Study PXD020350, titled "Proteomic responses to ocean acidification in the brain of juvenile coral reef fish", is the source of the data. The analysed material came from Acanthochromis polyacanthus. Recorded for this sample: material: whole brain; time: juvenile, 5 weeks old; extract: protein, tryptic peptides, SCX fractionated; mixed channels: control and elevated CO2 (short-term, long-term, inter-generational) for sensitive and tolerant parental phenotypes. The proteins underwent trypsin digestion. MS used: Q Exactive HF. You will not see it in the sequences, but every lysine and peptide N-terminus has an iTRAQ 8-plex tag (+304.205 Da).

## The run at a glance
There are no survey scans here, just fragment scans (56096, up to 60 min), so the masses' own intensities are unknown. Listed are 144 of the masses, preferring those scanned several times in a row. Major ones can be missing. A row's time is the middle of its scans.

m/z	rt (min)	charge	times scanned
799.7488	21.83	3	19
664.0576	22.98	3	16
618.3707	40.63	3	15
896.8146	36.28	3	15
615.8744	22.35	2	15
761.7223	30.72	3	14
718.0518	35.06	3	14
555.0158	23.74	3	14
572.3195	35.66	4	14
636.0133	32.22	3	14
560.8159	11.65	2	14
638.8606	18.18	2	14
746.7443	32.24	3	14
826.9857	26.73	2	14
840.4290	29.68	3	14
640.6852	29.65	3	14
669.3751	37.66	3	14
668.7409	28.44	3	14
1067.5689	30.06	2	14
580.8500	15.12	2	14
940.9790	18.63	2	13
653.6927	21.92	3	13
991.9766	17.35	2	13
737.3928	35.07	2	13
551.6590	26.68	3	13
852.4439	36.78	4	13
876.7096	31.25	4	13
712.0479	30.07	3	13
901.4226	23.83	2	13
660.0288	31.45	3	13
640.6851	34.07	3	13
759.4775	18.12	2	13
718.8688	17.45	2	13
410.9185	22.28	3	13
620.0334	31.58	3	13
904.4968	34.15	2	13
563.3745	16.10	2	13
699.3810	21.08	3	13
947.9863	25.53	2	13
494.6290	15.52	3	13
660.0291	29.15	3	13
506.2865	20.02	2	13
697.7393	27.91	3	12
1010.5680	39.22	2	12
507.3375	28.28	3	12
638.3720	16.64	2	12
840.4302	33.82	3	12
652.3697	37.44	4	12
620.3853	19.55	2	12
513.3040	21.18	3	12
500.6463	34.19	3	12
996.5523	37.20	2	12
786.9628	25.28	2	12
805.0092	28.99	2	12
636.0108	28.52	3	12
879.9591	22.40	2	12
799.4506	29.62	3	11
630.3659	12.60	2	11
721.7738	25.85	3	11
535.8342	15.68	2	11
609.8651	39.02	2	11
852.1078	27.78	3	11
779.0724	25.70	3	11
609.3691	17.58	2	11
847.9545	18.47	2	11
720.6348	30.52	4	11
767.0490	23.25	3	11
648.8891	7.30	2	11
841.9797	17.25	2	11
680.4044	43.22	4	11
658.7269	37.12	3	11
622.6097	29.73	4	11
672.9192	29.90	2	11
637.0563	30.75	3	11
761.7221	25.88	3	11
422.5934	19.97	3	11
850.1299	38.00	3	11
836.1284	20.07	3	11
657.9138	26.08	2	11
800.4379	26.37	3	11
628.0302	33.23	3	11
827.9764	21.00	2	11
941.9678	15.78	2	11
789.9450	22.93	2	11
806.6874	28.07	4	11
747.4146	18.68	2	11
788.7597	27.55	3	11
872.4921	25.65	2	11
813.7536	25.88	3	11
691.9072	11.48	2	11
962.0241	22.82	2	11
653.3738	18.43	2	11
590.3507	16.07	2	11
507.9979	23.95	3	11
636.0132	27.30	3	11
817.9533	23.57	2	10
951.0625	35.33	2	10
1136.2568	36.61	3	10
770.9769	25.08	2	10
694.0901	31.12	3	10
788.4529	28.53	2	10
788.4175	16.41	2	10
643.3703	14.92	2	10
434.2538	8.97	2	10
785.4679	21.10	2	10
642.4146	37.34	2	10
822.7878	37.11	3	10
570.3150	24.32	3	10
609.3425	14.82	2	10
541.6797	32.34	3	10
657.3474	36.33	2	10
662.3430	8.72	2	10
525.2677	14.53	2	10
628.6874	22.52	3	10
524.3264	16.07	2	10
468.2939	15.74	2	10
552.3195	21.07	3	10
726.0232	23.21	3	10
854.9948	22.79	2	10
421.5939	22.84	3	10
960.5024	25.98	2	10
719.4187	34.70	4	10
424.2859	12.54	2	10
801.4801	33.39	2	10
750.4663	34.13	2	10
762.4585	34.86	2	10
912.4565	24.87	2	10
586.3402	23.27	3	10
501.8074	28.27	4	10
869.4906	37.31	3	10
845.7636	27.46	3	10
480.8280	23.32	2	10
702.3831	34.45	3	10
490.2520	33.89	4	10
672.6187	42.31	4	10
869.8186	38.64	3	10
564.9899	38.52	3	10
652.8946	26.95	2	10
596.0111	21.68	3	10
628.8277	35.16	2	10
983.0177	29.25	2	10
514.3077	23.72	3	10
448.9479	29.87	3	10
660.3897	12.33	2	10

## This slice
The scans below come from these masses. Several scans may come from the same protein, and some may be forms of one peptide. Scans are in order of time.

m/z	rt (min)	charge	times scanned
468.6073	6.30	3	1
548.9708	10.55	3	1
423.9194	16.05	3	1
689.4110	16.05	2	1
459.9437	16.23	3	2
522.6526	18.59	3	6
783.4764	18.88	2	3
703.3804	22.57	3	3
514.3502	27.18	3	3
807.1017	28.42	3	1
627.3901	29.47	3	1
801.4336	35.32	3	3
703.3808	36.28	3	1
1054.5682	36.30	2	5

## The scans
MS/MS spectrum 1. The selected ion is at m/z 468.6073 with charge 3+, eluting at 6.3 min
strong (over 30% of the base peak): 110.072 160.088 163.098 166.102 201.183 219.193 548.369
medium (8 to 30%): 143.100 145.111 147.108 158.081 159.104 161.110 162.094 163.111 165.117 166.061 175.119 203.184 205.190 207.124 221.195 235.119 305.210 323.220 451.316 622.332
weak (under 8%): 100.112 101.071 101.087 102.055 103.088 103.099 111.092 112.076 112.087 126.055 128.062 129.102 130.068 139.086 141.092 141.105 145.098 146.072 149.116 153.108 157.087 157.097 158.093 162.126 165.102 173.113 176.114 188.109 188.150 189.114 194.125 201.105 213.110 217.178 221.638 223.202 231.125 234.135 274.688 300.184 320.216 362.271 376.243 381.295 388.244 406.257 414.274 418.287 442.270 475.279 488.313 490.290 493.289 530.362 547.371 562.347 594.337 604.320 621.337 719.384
Identified fragments: y1 = 451.32, y2 = 548.37, y2²⁺ = 274.69, b1 = 406.26, b2 = 493.29, b3 = 622.33, b4 = 719.38, b2-H2O = 475.28, b3-H2O = 604.32, a3 = 594.34, immonium E = 102.06, immonium H = 110.07, cleaved tag = 305.21
Putative peptide: TSEPHPK
Assignment confidence: high

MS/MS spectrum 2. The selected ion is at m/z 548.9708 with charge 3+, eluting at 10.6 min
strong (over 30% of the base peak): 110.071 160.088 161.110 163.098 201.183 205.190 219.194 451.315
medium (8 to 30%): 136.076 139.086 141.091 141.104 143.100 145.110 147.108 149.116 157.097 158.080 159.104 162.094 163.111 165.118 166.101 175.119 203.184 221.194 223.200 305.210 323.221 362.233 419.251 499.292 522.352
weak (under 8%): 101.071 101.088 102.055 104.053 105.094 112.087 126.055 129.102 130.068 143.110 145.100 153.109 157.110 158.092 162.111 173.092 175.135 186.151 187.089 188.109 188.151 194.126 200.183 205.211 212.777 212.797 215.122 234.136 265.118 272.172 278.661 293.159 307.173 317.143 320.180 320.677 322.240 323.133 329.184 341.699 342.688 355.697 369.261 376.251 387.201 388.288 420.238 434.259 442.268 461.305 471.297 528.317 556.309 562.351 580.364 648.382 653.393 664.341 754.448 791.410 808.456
Identified fragments: y1 = 451.32, y2 = 522.35, y3 = 653.39, y4 = 754.45, b1 = 419.25, b2 = 556.31, b2²⁺ = 278.66, b3²⁺ = 329.18, b3-H2O²⁺ = 320.18, b4-H2O²⁺ = 355.70, a2 = 528.32, immonium M = 104.05, immonium H = 110.07, immonium Y = 136.08, cleaved tag = 305.21
Putative peptide: NHTAYTMAK
Assignment confidence: high

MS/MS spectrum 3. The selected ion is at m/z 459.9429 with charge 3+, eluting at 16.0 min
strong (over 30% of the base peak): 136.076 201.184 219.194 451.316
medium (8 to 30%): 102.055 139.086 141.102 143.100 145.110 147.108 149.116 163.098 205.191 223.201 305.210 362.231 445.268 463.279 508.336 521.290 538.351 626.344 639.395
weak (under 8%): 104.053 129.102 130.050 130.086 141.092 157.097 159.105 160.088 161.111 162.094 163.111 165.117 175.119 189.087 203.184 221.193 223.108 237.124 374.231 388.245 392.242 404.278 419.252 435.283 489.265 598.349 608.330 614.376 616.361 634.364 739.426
Identified fragments: y1 = 451.32, y2 = 538.35, y3 = 639.40, b1 = 362.23, b2 = 463.28, b3 = 626.34, b4 = 739.43, b2-H2O = 445.27, b3-H2O = 608.33, a2 = 435.28, a3 = 598.35, internal-TS = 189.09, immonium Y = 136.08, cleaved tag = 305.21
Putative peptide: GTYLTSK
Assignment confidence: high

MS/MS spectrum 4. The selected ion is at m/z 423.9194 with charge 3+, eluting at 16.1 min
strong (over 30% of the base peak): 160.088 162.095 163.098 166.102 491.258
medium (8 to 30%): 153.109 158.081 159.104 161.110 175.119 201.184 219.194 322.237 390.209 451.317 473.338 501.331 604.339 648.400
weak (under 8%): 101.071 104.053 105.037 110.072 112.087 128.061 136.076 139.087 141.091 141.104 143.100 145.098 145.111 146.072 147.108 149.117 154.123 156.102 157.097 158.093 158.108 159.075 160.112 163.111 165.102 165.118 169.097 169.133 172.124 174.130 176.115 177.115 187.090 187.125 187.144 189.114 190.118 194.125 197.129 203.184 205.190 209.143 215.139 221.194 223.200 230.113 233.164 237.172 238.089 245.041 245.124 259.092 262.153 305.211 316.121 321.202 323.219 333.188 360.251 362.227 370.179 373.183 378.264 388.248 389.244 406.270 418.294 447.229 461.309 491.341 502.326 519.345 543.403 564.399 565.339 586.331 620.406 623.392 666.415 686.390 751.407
Identified fragments: y1 = 175.12, y2 = 262.15, y3 = 333.19, y4 = 390.21, y5 = 491.26, y6 = 604.34, y7 = 751.41, b2 = 519.35, b3 = 666.42, y1-NH3 = 158.09, y2-NH3 = 245.12, y4-NH3 = 373.18, y6-H2O = 586.33, b2-H2O = 501.33, b3-H2O = 648.40, a1 = 378.26, immonium R-NH3 = 112.09, cleaved tag = 305.21
Putative peptide: TLFITGASR
Assignment confidence: high

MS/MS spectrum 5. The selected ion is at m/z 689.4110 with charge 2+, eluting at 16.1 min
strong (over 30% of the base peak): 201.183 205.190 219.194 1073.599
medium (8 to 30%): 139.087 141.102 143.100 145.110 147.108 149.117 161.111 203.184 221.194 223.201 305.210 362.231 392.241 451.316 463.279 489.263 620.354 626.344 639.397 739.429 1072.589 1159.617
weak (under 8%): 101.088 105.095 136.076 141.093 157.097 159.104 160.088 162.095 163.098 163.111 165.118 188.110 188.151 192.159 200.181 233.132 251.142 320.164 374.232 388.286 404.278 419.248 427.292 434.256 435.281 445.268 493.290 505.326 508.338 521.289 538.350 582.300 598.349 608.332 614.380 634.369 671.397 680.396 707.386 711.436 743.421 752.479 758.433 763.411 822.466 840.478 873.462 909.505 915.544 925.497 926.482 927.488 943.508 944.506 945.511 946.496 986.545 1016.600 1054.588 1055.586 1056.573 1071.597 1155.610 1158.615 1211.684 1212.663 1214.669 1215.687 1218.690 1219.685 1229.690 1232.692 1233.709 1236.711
Same neutral mass as scan 3, at another charge and at about the same time. Shared peaks include that scan's b1, b2, b3, b4, y1, y2 and y3.
Identified fragments: y1 = 451.32, y2 = 538.35, y3 = 639.40, y4 = 752.48, y5 = 915.54, y6 = 1016.60, b1 = 362.23, b2 = 463.28, b3 = 626.34, b4 = 739.43, b5 = 840.48, b2-H2O = 445.27, b3-H2O = 608.33, b5-H2O = 822.47, b6-H2O = 909.51, a2 = 435.28, a3 = 598.35, a4 = 711.44, immonium Y = 136.08, cleaved tag = 305.21
Putative peptide: GTYLTSK
Assignment confidence: fairly high

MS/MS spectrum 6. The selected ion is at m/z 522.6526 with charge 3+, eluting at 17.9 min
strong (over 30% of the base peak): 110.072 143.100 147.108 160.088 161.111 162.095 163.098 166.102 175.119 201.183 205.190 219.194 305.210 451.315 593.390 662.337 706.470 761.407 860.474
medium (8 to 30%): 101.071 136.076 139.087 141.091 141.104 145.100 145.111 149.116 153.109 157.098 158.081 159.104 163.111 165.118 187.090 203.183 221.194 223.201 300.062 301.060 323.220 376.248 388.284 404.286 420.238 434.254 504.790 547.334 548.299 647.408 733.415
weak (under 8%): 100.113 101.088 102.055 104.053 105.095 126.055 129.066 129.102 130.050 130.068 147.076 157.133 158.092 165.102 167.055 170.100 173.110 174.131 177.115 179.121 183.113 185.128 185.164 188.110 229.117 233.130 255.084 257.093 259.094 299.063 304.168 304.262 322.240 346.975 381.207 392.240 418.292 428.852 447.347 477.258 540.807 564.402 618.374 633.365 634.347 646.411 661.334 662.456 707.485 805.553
Identified fragments: y1 = 451.32, y3 = 593.39, y4 = 706.47, b1 = 420.24, b2 = 477.26, b3 = 548.30, b4 = 662.34, b5 = 761.41, b6 = 860.47, a1 = 392.24, a4 = 634.35, a5 = 733.42, cleaved tag = 305.21
Putative peptide: DGANVVIAAK
Assignment confidence: high

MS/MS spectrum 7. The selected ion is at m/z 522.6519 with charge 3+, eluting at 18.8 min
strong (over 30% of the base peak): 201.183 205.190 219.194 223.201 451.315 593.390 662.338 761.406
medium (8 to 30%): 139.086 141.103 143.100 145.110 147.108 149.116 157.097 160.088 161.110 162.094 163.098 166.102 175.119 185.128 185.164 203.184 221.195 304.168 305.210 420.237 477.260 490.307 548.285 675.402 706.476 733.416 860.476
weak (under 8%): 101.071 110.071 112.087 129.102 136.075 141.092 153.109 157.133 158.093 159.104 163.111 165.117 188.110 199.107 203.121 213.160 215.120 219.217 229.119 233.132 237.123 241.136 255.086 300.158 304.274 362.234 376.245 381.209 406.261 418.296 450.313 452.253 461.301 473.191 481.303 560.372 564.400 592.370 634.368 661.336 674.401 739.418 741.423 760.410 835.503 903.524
Same precursor as scan 6. The peaks in common include that scan's b1, b2, b4, b5, b6, y1, y3 and y4.
Identified fragments: y1 = 451.32, y3 = 593.39, y4 = 706.48, b1 = 420.24, b2 = 477.26, b4 = 662.34, b5 = 761.41, b6 = 860.48, a5 = 733.42, cleaved tag = 305.21
Putative peptide: DGANVVIAAK
Assignment confidence: high

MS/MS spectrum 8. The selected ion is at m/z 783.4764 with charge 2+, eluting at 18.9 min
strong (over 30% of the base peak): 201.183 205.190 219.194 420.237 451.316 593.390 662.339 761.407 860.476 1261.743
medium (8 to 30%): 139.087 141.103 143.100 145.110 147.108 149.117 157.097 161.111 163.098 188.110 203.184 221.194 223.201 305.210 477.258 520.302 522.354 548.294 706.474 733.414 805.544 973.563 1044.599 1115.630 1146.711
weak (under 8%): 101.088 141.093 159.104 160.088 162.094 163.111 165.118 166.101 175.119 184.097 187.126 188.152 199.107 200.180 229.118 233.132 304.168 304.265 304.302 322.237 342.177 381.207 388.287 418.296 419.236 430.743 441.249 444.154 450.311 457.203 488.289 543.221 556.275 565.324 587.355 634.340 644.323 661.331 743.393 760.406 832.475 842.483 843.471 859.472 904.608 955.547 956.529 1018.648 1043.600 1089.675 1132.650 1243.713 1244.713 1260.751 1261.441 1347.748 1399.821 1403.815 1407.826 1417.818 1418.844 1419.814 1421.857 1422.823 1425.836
Same neutral mass as scan 6, at another charge. Recurring here: that scan's b2, b3, b4, b5, b6, y1, y3 and y4.
Identified fragments: y1 = 451.32, y2 = 522.35, y3 = 593.39, y4 = 706.47, y5 = 805.54, y6 = 904.61, y7 = 1018.65, y8 = 1089.68, y9 = 1146.71, b1 = 420.24, b2 = 477.26, b3 = 548.29, b4 = 662.34, b5 = 761.41, b6 = 860.48, b7 = 973.56, b8 = 1044.60, b9 = 1115.63, b4-H2O = 644.32, b5-H2O = 743.39, b7-H2O = 955.55, b7-NH3 = 956.53, a3 = 520.30, a4 = 634.34, a5 = 733.41, a6 = 832.48, internal-GANV = 342.18, cleaved tag = 305.21
Putative peptide: DGANVVIAAK
Assignment confidence: high

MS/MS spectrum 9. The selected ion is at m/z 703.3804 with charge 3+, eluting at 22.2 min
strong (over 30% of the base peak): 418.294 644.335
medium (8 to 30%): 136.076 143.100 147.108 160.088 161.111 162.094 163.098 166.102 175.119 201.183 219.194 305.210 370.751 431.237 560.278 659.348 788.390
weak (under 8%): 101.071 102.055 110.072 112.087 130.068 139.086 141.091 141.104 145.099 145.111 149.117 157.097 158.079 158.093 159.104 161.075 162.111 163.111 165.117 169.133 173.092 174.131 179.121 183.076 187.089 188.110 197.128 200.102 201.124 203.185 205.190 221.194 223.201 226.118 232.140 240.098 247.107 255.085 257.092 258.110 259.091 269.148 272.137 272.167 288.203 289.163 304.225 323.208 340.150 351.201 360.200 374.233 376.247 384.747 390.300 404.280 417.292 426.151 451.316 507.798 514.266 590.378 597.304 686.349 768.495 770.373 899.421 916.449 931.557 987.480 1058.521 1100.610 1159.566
Identified fragments: y1 = 175.12, y2 = 232.14, y3 = 289.16, y4 = 360.20, y5 = 431.24, y6 = 560.28, y7 = 659.35, y8 = 788.39, y9 = 916.45, y10 = 987.48, y11 = 1058.52, y12 = 1159.57, b1 = 418.29, y1-NH3 = 158.09, y3-NH3 = 272.14, y8-H2O = 770.37, y9-NH3 = 899.42, b5-H2O = 768.50, b6-H2O = 931.56, a1 = 390.30, internal-AAG = 200.10, immonium Q = 101.07, immonium E = 102.06, immonium R-NH3 = 112.09, immonium Y = 136.08, cleaved tag = 305.21
Putative peptide: LPGTIYTAAQEVEAAGGR
Assignment confidence: high

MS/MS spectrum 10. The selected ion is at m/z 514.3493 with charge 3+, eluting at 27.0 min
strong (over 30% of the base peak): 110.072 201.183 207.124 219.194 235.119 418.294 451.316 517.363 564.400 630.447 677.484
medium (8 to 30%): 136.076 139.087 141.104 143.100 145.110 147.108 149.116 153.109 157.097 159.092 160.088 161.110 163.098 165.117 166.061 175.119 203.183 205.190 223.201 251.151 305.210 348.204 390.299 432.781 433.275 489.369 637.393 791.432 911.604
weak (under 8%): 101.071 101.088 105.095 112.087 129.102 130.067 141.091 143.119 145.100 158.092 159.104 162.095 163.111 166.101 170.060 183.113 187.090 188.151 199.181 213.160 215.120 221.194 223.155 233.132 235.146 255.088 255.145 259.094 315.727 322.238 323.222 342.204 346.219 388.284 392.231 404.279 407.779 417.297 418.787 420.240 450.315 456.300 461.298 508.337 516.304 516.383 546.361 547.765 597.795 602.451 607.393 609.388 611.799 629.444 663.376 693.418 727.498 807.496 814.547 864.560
Identified fragments: y1 = 451.32, y2 = 564.40, y3 = 677.48, y4 = 814.55, y4²⁺ = 407.78, y5 = 911.60, y5²⁺ = 456.30, b1 = 418.29, b2 = 517.36, b3 = 630.45, b4 = 727.50, b5 = 864.56, b5²⁺ = 432.78, a1 = 390.30, a2 = 489.37, a3 = 602.45, internal-PH-CO = 207.12, internal-VI = 213.16, internal-HL-CO = 223.16, internal-PH = 235.12, internal-HL = 251.15, internal-IPH = 348.20, immonium H = 110.07, cleaved tag = 305.21
Putative peptide: LVIPHLLK
Assignment confidence: high

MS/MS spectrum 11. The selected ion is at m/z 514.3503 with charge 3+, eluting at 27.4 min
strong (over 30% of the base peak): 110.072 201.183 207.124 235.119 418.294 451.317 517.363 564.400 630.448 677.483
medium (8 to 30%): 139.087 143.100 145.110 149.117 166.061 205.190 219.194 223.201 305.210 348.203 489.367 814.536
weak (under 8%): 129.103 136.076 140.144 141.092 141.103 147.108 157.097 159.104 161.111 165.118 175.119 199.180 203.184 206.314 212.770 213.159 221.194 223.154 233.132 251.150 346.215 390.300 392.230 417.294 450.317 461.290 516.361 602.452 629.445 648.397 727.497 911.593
The same precursor as scan 10 and at about the same time. Recurring here: scan 10's b2, b3, b4, y1, y2, y3, y4 and y5.
Identified fragments: y1 = 451.32, y2 = 564.40, y3 = 677.48, y4 = 814.54, y5 = 911.59, b1 = 418.29, b2 = 517.36, b3 = 630.45, b4 = 727.50, a1 = 390.30, a2 = 489.37, a3 = 602.45, internal-PH-CO = 207.12, internal-VI = 213.16, internal-HL-CO = 223.15, internal-PH = 235.12, internal-HL = 251.15, internal-IPH = 348.20, immonium H = 110.07, cleaved tag = 305.21
Putative peptide: LVIPHLLK
Assignment confidence: high

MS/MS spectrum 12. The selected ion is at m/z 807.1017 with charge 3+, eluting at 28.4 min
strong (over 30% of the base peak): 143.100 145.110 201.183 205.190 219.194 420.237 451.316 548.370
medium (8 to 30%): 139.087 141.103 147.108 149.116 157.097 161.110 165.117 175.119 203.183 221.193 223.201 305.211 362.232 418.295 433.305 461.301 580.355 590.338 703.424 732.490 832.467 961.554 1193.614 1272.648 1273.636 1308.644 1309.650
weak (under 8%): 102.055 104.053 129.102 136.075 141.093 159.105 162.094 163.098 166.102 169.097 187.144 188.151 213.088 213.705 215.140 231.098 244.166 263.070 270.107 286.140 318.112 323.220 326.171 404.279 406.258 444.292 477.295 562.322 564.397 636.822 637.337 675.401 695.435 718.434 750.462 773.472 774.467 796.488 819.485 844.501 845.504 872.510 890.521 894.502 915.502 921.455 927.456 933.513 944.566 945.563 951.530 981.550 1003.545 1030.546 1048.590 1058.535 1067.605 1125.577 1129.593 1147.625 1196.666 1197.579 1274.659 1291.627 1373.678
Identified fragments: y1 = 451.32, y2 = 580.36, y4 = 750.46, y7 = 951.53, b1 = 406.26, b2 = 477.30, b4 = 718.43, b5 = 819.49, b6 = 890.52, b7 = 961.55, y1-H2O = 433.31, y7-H2O = 933.51, b6-H2O = 872.51, immonium E = 102.06, immonium M = 104.05, cleaved tag = 305.21
Putative peptide: TAIQTAAM(+15.99)DMLGGSGIEK selected as M+1
Assignment confidence: low
Next best: TAIQTAAMDM(+15.99)LGGSGIEK selected as M+1 [low]
Too few site-determining ions to place the modification firmly.

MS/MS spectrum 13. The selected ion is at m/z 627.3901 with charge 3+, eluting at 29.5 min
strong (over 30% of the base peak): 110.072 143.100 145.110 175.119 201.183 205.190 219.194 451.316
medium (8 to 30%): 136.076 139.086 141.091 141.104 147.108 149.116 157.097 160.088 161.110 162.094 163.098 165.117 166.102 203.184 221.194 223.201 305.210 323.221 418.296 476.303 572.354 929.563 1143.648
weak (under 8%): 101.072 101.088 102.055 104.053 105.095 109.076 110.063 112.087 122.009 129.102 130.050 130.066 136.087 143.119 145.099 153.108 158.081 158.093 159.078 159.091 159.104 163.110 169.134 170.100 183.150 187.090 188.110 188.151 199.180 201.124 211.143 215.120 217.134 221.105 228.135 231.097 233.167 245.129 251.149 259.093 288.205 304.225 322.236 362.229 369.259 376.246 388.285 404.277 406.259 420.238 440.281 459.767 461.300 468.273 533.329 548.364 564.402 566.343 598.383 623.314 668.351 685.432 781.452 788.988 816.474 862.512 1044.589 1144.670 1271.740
Identified fragments: y1 = 175.12, y2 = 288.21, y5 = 572.35, y6 = 685.43, y7 = 816.47, y8 = 929.56, y9 = 1044.59, y10 = 1143.65, b1²⁺ = 369.26, b3²⁺ = 476.30, y1-NH3 = 158.09, immonium M = 104.05, immonium R-NH3 = 112.09, cleaved tag = 305.21
Putative peptide: KVDLMLGINLR
Assignment confidence: fairly high

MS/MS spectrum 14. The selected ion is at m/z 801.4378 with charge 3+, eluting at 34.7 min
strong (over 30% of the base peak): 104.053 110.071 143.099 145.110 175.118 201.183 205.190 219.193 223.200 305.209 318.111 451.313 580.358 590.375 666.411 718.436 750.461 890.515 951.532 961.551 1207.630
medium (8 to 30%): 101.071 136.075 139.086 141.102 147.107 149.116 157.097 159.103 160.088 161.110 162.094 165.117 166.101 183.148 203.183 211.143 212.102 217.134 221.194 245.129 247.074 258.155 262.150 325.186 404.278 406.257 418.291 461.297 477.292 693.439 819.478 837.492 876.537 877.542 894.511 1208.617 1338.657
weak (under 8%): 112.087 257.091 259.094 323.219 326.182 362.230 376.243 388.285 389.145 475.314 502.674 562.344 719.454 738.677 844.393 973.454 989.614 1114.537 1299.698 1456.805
Identified fragments: y1 = 451.31, y2 = 580.36, y3 = 693.44, y4 = 750.46, y5 = 837.49, y6 = 894.51, y7 = 951.53, b1 = 406.26, b2 = 477.29, b3 = 590.38, b4 = 718.44, b5 = 819.48, b6 = 890.52, b7 = 961.55, b9 = 1207.63, b10 = 1338.66, y2-H2O = 562.34, internal-AMD = 318.11, internal-AAMD = 389.15, immonium Q = 101.07, immonium M = 104.05, cleaved tag = 305.21
Putative peptide: TAIQTAAMDMLGGSGIEK
Assignment confidence: fairly high

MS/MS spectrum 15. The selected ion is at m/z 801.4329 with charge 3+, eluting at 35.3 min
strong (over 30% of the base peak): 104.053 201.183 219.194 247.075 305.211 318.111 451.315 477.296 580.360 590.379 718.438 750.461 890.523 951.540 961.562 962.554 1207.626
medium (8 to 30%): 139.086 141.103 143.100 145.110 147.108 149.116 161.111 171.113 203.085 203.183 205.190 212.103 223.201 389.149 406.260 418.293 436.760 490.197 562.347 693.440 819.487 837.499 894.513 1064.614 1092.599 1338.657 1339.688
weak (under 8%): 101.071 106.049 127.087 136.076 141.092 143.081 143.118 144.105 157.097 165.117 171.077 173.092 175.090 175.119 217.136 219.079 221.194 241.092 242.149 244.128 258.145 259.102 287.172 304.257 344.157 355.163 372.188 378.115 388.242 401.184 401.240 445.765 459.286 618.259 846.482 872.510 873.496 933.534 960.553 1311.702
The same precursor as scan 14. Recurring here: scan 14's b10, y1, y2, y3, y4, y5, y6 and y7.
Identified fragments: y1 = 451.32, y2 = 580.36, y3 = 693.44, y4 = 750.46, y5 = 837.50, y6 = 894.51, y7 = 951.54, y8 = 1064.61, b1 = 406.26, b2 = 477.30, b3 = 590.38, b4 = 718.44, b5 = 819.49, b6 = 890.52, b7 = 961.56, b8 = 1092.60, b9 = 1207.63, b10 = 1338.66, y2-H2O = 562.35, y7-H2O = 933.53, b2-H2O = 459.29, b6-H2O = 872.51, b6-NH3 = 873.50, internal-AA = 143.08, internal-LG-CO = 143.12, internal-LG = 171.11, internal-TA = 173.09, internal-AM-CO = 175.09, internal-AM = 203.09, internal-MD-CO = 219.08, internal-IQ = 242.15, internal-TAA = 244.13, internal-MD = 247.08, internal-SGI = 258.15, internal-GGSG = 259.10, internal-AMD = 318.11, internal-QTAA = 372.19, internal-MDM = 378.12, internal-AAMD = 389.15, immonium Q = 101.07, immonium M = 104.05, cleaved tag = 305.21
Putative peptide: TAIQTAAMDMLGGSGIEK
Assignment confidence: high

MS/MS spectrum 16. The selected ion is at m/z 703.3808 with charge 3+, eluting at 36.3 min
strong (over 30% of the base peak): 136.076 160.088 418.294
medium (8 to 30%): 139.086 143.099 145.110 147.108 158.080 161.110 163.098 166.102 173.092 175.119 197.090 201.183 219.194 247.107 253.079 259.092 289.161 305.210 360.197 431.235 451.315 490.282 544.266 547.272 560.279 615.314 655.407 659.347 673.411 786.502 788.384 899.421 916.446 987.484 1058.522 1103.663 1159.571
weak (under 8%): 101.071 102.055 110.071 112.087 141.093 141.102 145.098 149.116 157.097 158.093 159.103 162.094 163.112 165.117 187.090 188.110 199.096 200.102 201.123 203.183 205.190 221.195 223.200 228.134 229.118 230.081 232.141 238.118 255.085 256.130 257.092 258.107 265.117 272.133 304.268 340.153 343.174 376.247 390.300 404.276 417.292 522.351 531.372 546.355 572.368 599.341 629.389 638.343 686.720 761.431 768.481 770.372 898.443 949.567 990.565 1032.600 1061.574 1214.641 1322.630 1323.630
Same precursor as scan 9, but 14 min later. Shared peaks include that scan's y5, y6, y7, y8, y9, y10, y11 and y12.
Identified fragments: y1 = 175.12, y2 = 232.14, y3 = 289.16, y4 = 360.20, y5 = 431.24, y6 = 560.28, y7 = 659.35, y8 = 788.38, y9 = 916.45, y10 = 987.48, y11 = 1058.52, y12 = 1159.57, y13 = 1322.63, b1 = 418.29, b3 = 572.37, b4 = 673.41, b5 = 786.50, b6 = 949.57, y1-NH3 = 158.09, y3-NH3 = 272.13, y4-NH3 = 343.17, y8-H2O = 770.37, y9-H2O = 898.44, y9-NH3 = 899.42, b4-H2O = 655.41, b5-H2O = 768.48, b7-H2O = 1032.60, a1 = 390.30, internal-TA-CO = 145.10, internal-TA = 173.09, internal-AQ = 200.10, internal-EV-CO = 201.12, internal-EV = 229.12, internal-PGT-H2O = 238.12, internal-YT-H2O = 247.11, internal-PGT = 256.13, internal-QE = 258.11, internal-YT = 265.12, immonium Q = 101.07, immonium E = 102.06, immonium R-NH3 = 112.09, immonium Y = 136.08, cleaved tag = 305.21, y13 isotope = 1323.63
Putative peptide: LPGTIYTAAQEVEAAGGR
Assignment confidence: high

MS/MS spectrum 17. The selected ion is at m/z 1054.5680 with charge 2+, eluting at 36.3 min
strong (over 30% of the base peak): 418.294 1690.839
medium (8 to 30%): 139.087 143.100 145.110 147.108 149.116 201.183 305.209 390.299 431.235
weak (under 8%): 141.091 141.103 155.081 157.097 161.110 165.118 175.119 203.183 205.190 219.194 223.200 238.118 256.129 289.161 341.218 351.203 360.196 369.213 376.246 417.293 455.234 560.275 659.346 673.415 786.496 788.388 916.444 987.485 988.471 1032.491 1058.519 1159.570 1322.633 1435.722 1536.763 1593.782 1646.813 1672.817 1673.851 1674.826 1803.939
The same neutral mass as scan 16, in a different charge state and at about the same time. The peaks in common include that scan's y6, y7, y8, y9, y10, y11, y12 and y13.
Identified fragments: y1 = 175.12, y3 = 289.16, y4 = 360.20, y5 = 431.24, y6 = 560.28, y7 = 659.35, y8 = 788.39, y9 = 916.44, y10 = 987.49, y11 = 1058.52, y12 = 1159.57, y13 = 1322.63, y14 = 1435.72, y15 = 1536.76, y16 = 1593.78, y17 = 1690.84, b1 = 418.29, b4 = 673.42, b5 = 786.50, y17-H2O = 1672.82, a1 = 390.30, internal-PG = 155.08, internal-PGT-H2O = 238.12, internal-PGT = 256.13, internal-PGTI = 369.21, cleaved tag = 305.21
Putative peptide: LPGTIYTAAQEVEAAGGR
Assignment confidence: high

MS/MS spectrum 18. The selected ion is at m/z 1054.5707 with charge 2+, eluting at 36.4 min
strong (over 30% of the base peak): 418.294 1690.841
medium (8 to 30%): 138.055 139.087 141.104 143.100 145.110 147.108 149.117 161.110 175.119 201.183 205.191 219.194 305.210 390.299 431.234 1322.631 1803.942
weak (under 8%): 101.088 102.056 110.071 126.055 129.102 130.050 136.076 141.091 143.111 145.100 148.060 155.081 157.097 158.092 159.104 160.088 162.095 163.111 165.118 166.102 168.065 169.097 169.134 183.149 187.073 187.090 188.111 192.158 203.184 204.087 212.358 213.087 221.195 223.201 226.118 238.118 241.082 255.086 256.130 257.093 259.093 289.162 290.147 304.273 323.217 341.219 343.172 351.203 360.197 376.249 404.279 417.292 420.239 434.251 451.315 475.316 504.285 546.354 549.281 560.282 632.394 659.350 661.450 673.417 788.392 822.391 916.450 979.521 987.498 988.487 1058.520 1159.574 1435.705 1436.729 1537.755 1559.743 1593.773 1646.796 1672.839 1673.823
The same precursor as scan 17 and at about the same time. The peaks in common include that scan's y9, y10, y11, y12, y13, y14, y16 and y17.
Identified fragments: y1 = 175.12, y3 = 289.16, y4 = 360.20, y5 = 431.23, y6 = 560.28, y7 = 659.35, y8 = 788.39, y9 = 916.45, y10 = 987.50, y11 = 1058.52, y12 = 1159.57, y13 = 1322.63, y14 = 1435.71, y16 = 1593.77, y17 = 1690.84, b1 = 418.29, b4 = 673.42, y1-NH3 = 158.09, y4-NH3 = 343.17, y17-H2O = 1672.84, y17-NH3 = 1673.82, a1 = 390.30, internal-PGT-H2O = 238.12, internal-PGT = 256.13, immonium E = 102.06, immonium Y = 136.08
Putative peptide: LPGTIYTAAQEVEAAGGR
Assignment confidence: high

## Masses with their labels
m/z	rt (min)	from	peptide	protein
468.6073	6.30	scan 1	TSEPHPK	Hydroxysteroid dehydrogenase-like protein 2 (A0A3Q1F970)
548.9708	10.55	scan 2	NHTAYTMAK	Hydroxysteroid dehydrogenase-like protein 2 (A0A3Q1F970)
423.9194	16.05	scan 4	TLFITGASR	Hydroxysteroid dehydrogenase-like protein 2 (A0A3Q1F970)
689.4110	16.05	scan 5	GTYLTSK	Hydroxysteroid dehydrogenase-like protein 2 (A0A3Q1F970)
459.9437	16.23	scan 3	GTYLTSK	Hydroxysteroid dehydrogenase-like protein 2 (A0A3Q1F970)
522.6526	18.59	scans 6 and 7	DGANVVIAAK	Hydroxysteroid dehydrogenase-like protein 2 (A0A3Q1F970)
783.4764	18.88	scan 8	DGANVVIAAK	Hydroxysteroid dehydrogenase-like protein 2 (A0A3Q1F970)
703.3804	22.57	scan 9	LPGTIYTAAQEVEAAGGR	Hydroxysteroid dehydrogenase-like protein 2 (A0A3Q1F970)
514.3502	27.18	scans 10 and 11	LVIPHLLK	Hydroxysteroid dehydrogenase-like protein 2 (A0A3Q1F970)
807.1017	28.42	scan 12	TAIQTAAM(+15.99)DMLGGSGIEK selected as M+1 (site uncertain)	Hydroxysteroid dehydrogenase-like protein 2 (A0A3Q1F970)
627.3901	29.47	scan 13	KVDLMLGINLR	Hydroxysteroid dehydrogenase-like protein 2 (A0A3Q1F970)
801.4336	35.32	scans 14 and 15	TAIQTAAMDMLGGSGIEK	Hydroxysteroid dehydrogenase-like protein 2 (A0A3Q1F970)
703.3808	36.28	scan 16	LPGTIYTAAQEVEAAGGR	Hydroxysteroid dehydrogenase-like protein 2 (A0A3Q1F970)
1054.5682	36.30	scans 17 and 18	LPGTIYTAAQEVEAAGGR	Hydroxysteroid dehydrogenase-like protein 2 (A0A3Q1F970)

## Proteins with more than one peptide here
- Scans 1, 2, 3, 4, 5, 6, 7, 8, 9, 10, 11, 12, 13, 14, 15, 16, 17 and 18: 9 peptides of Hydroxysteroid dehydrogenase-like protein 2 (A0A3Q1F970). These scans cover residues 13-21, 34-68, 118-143, 165-173 and 200-217 of its 420 residues.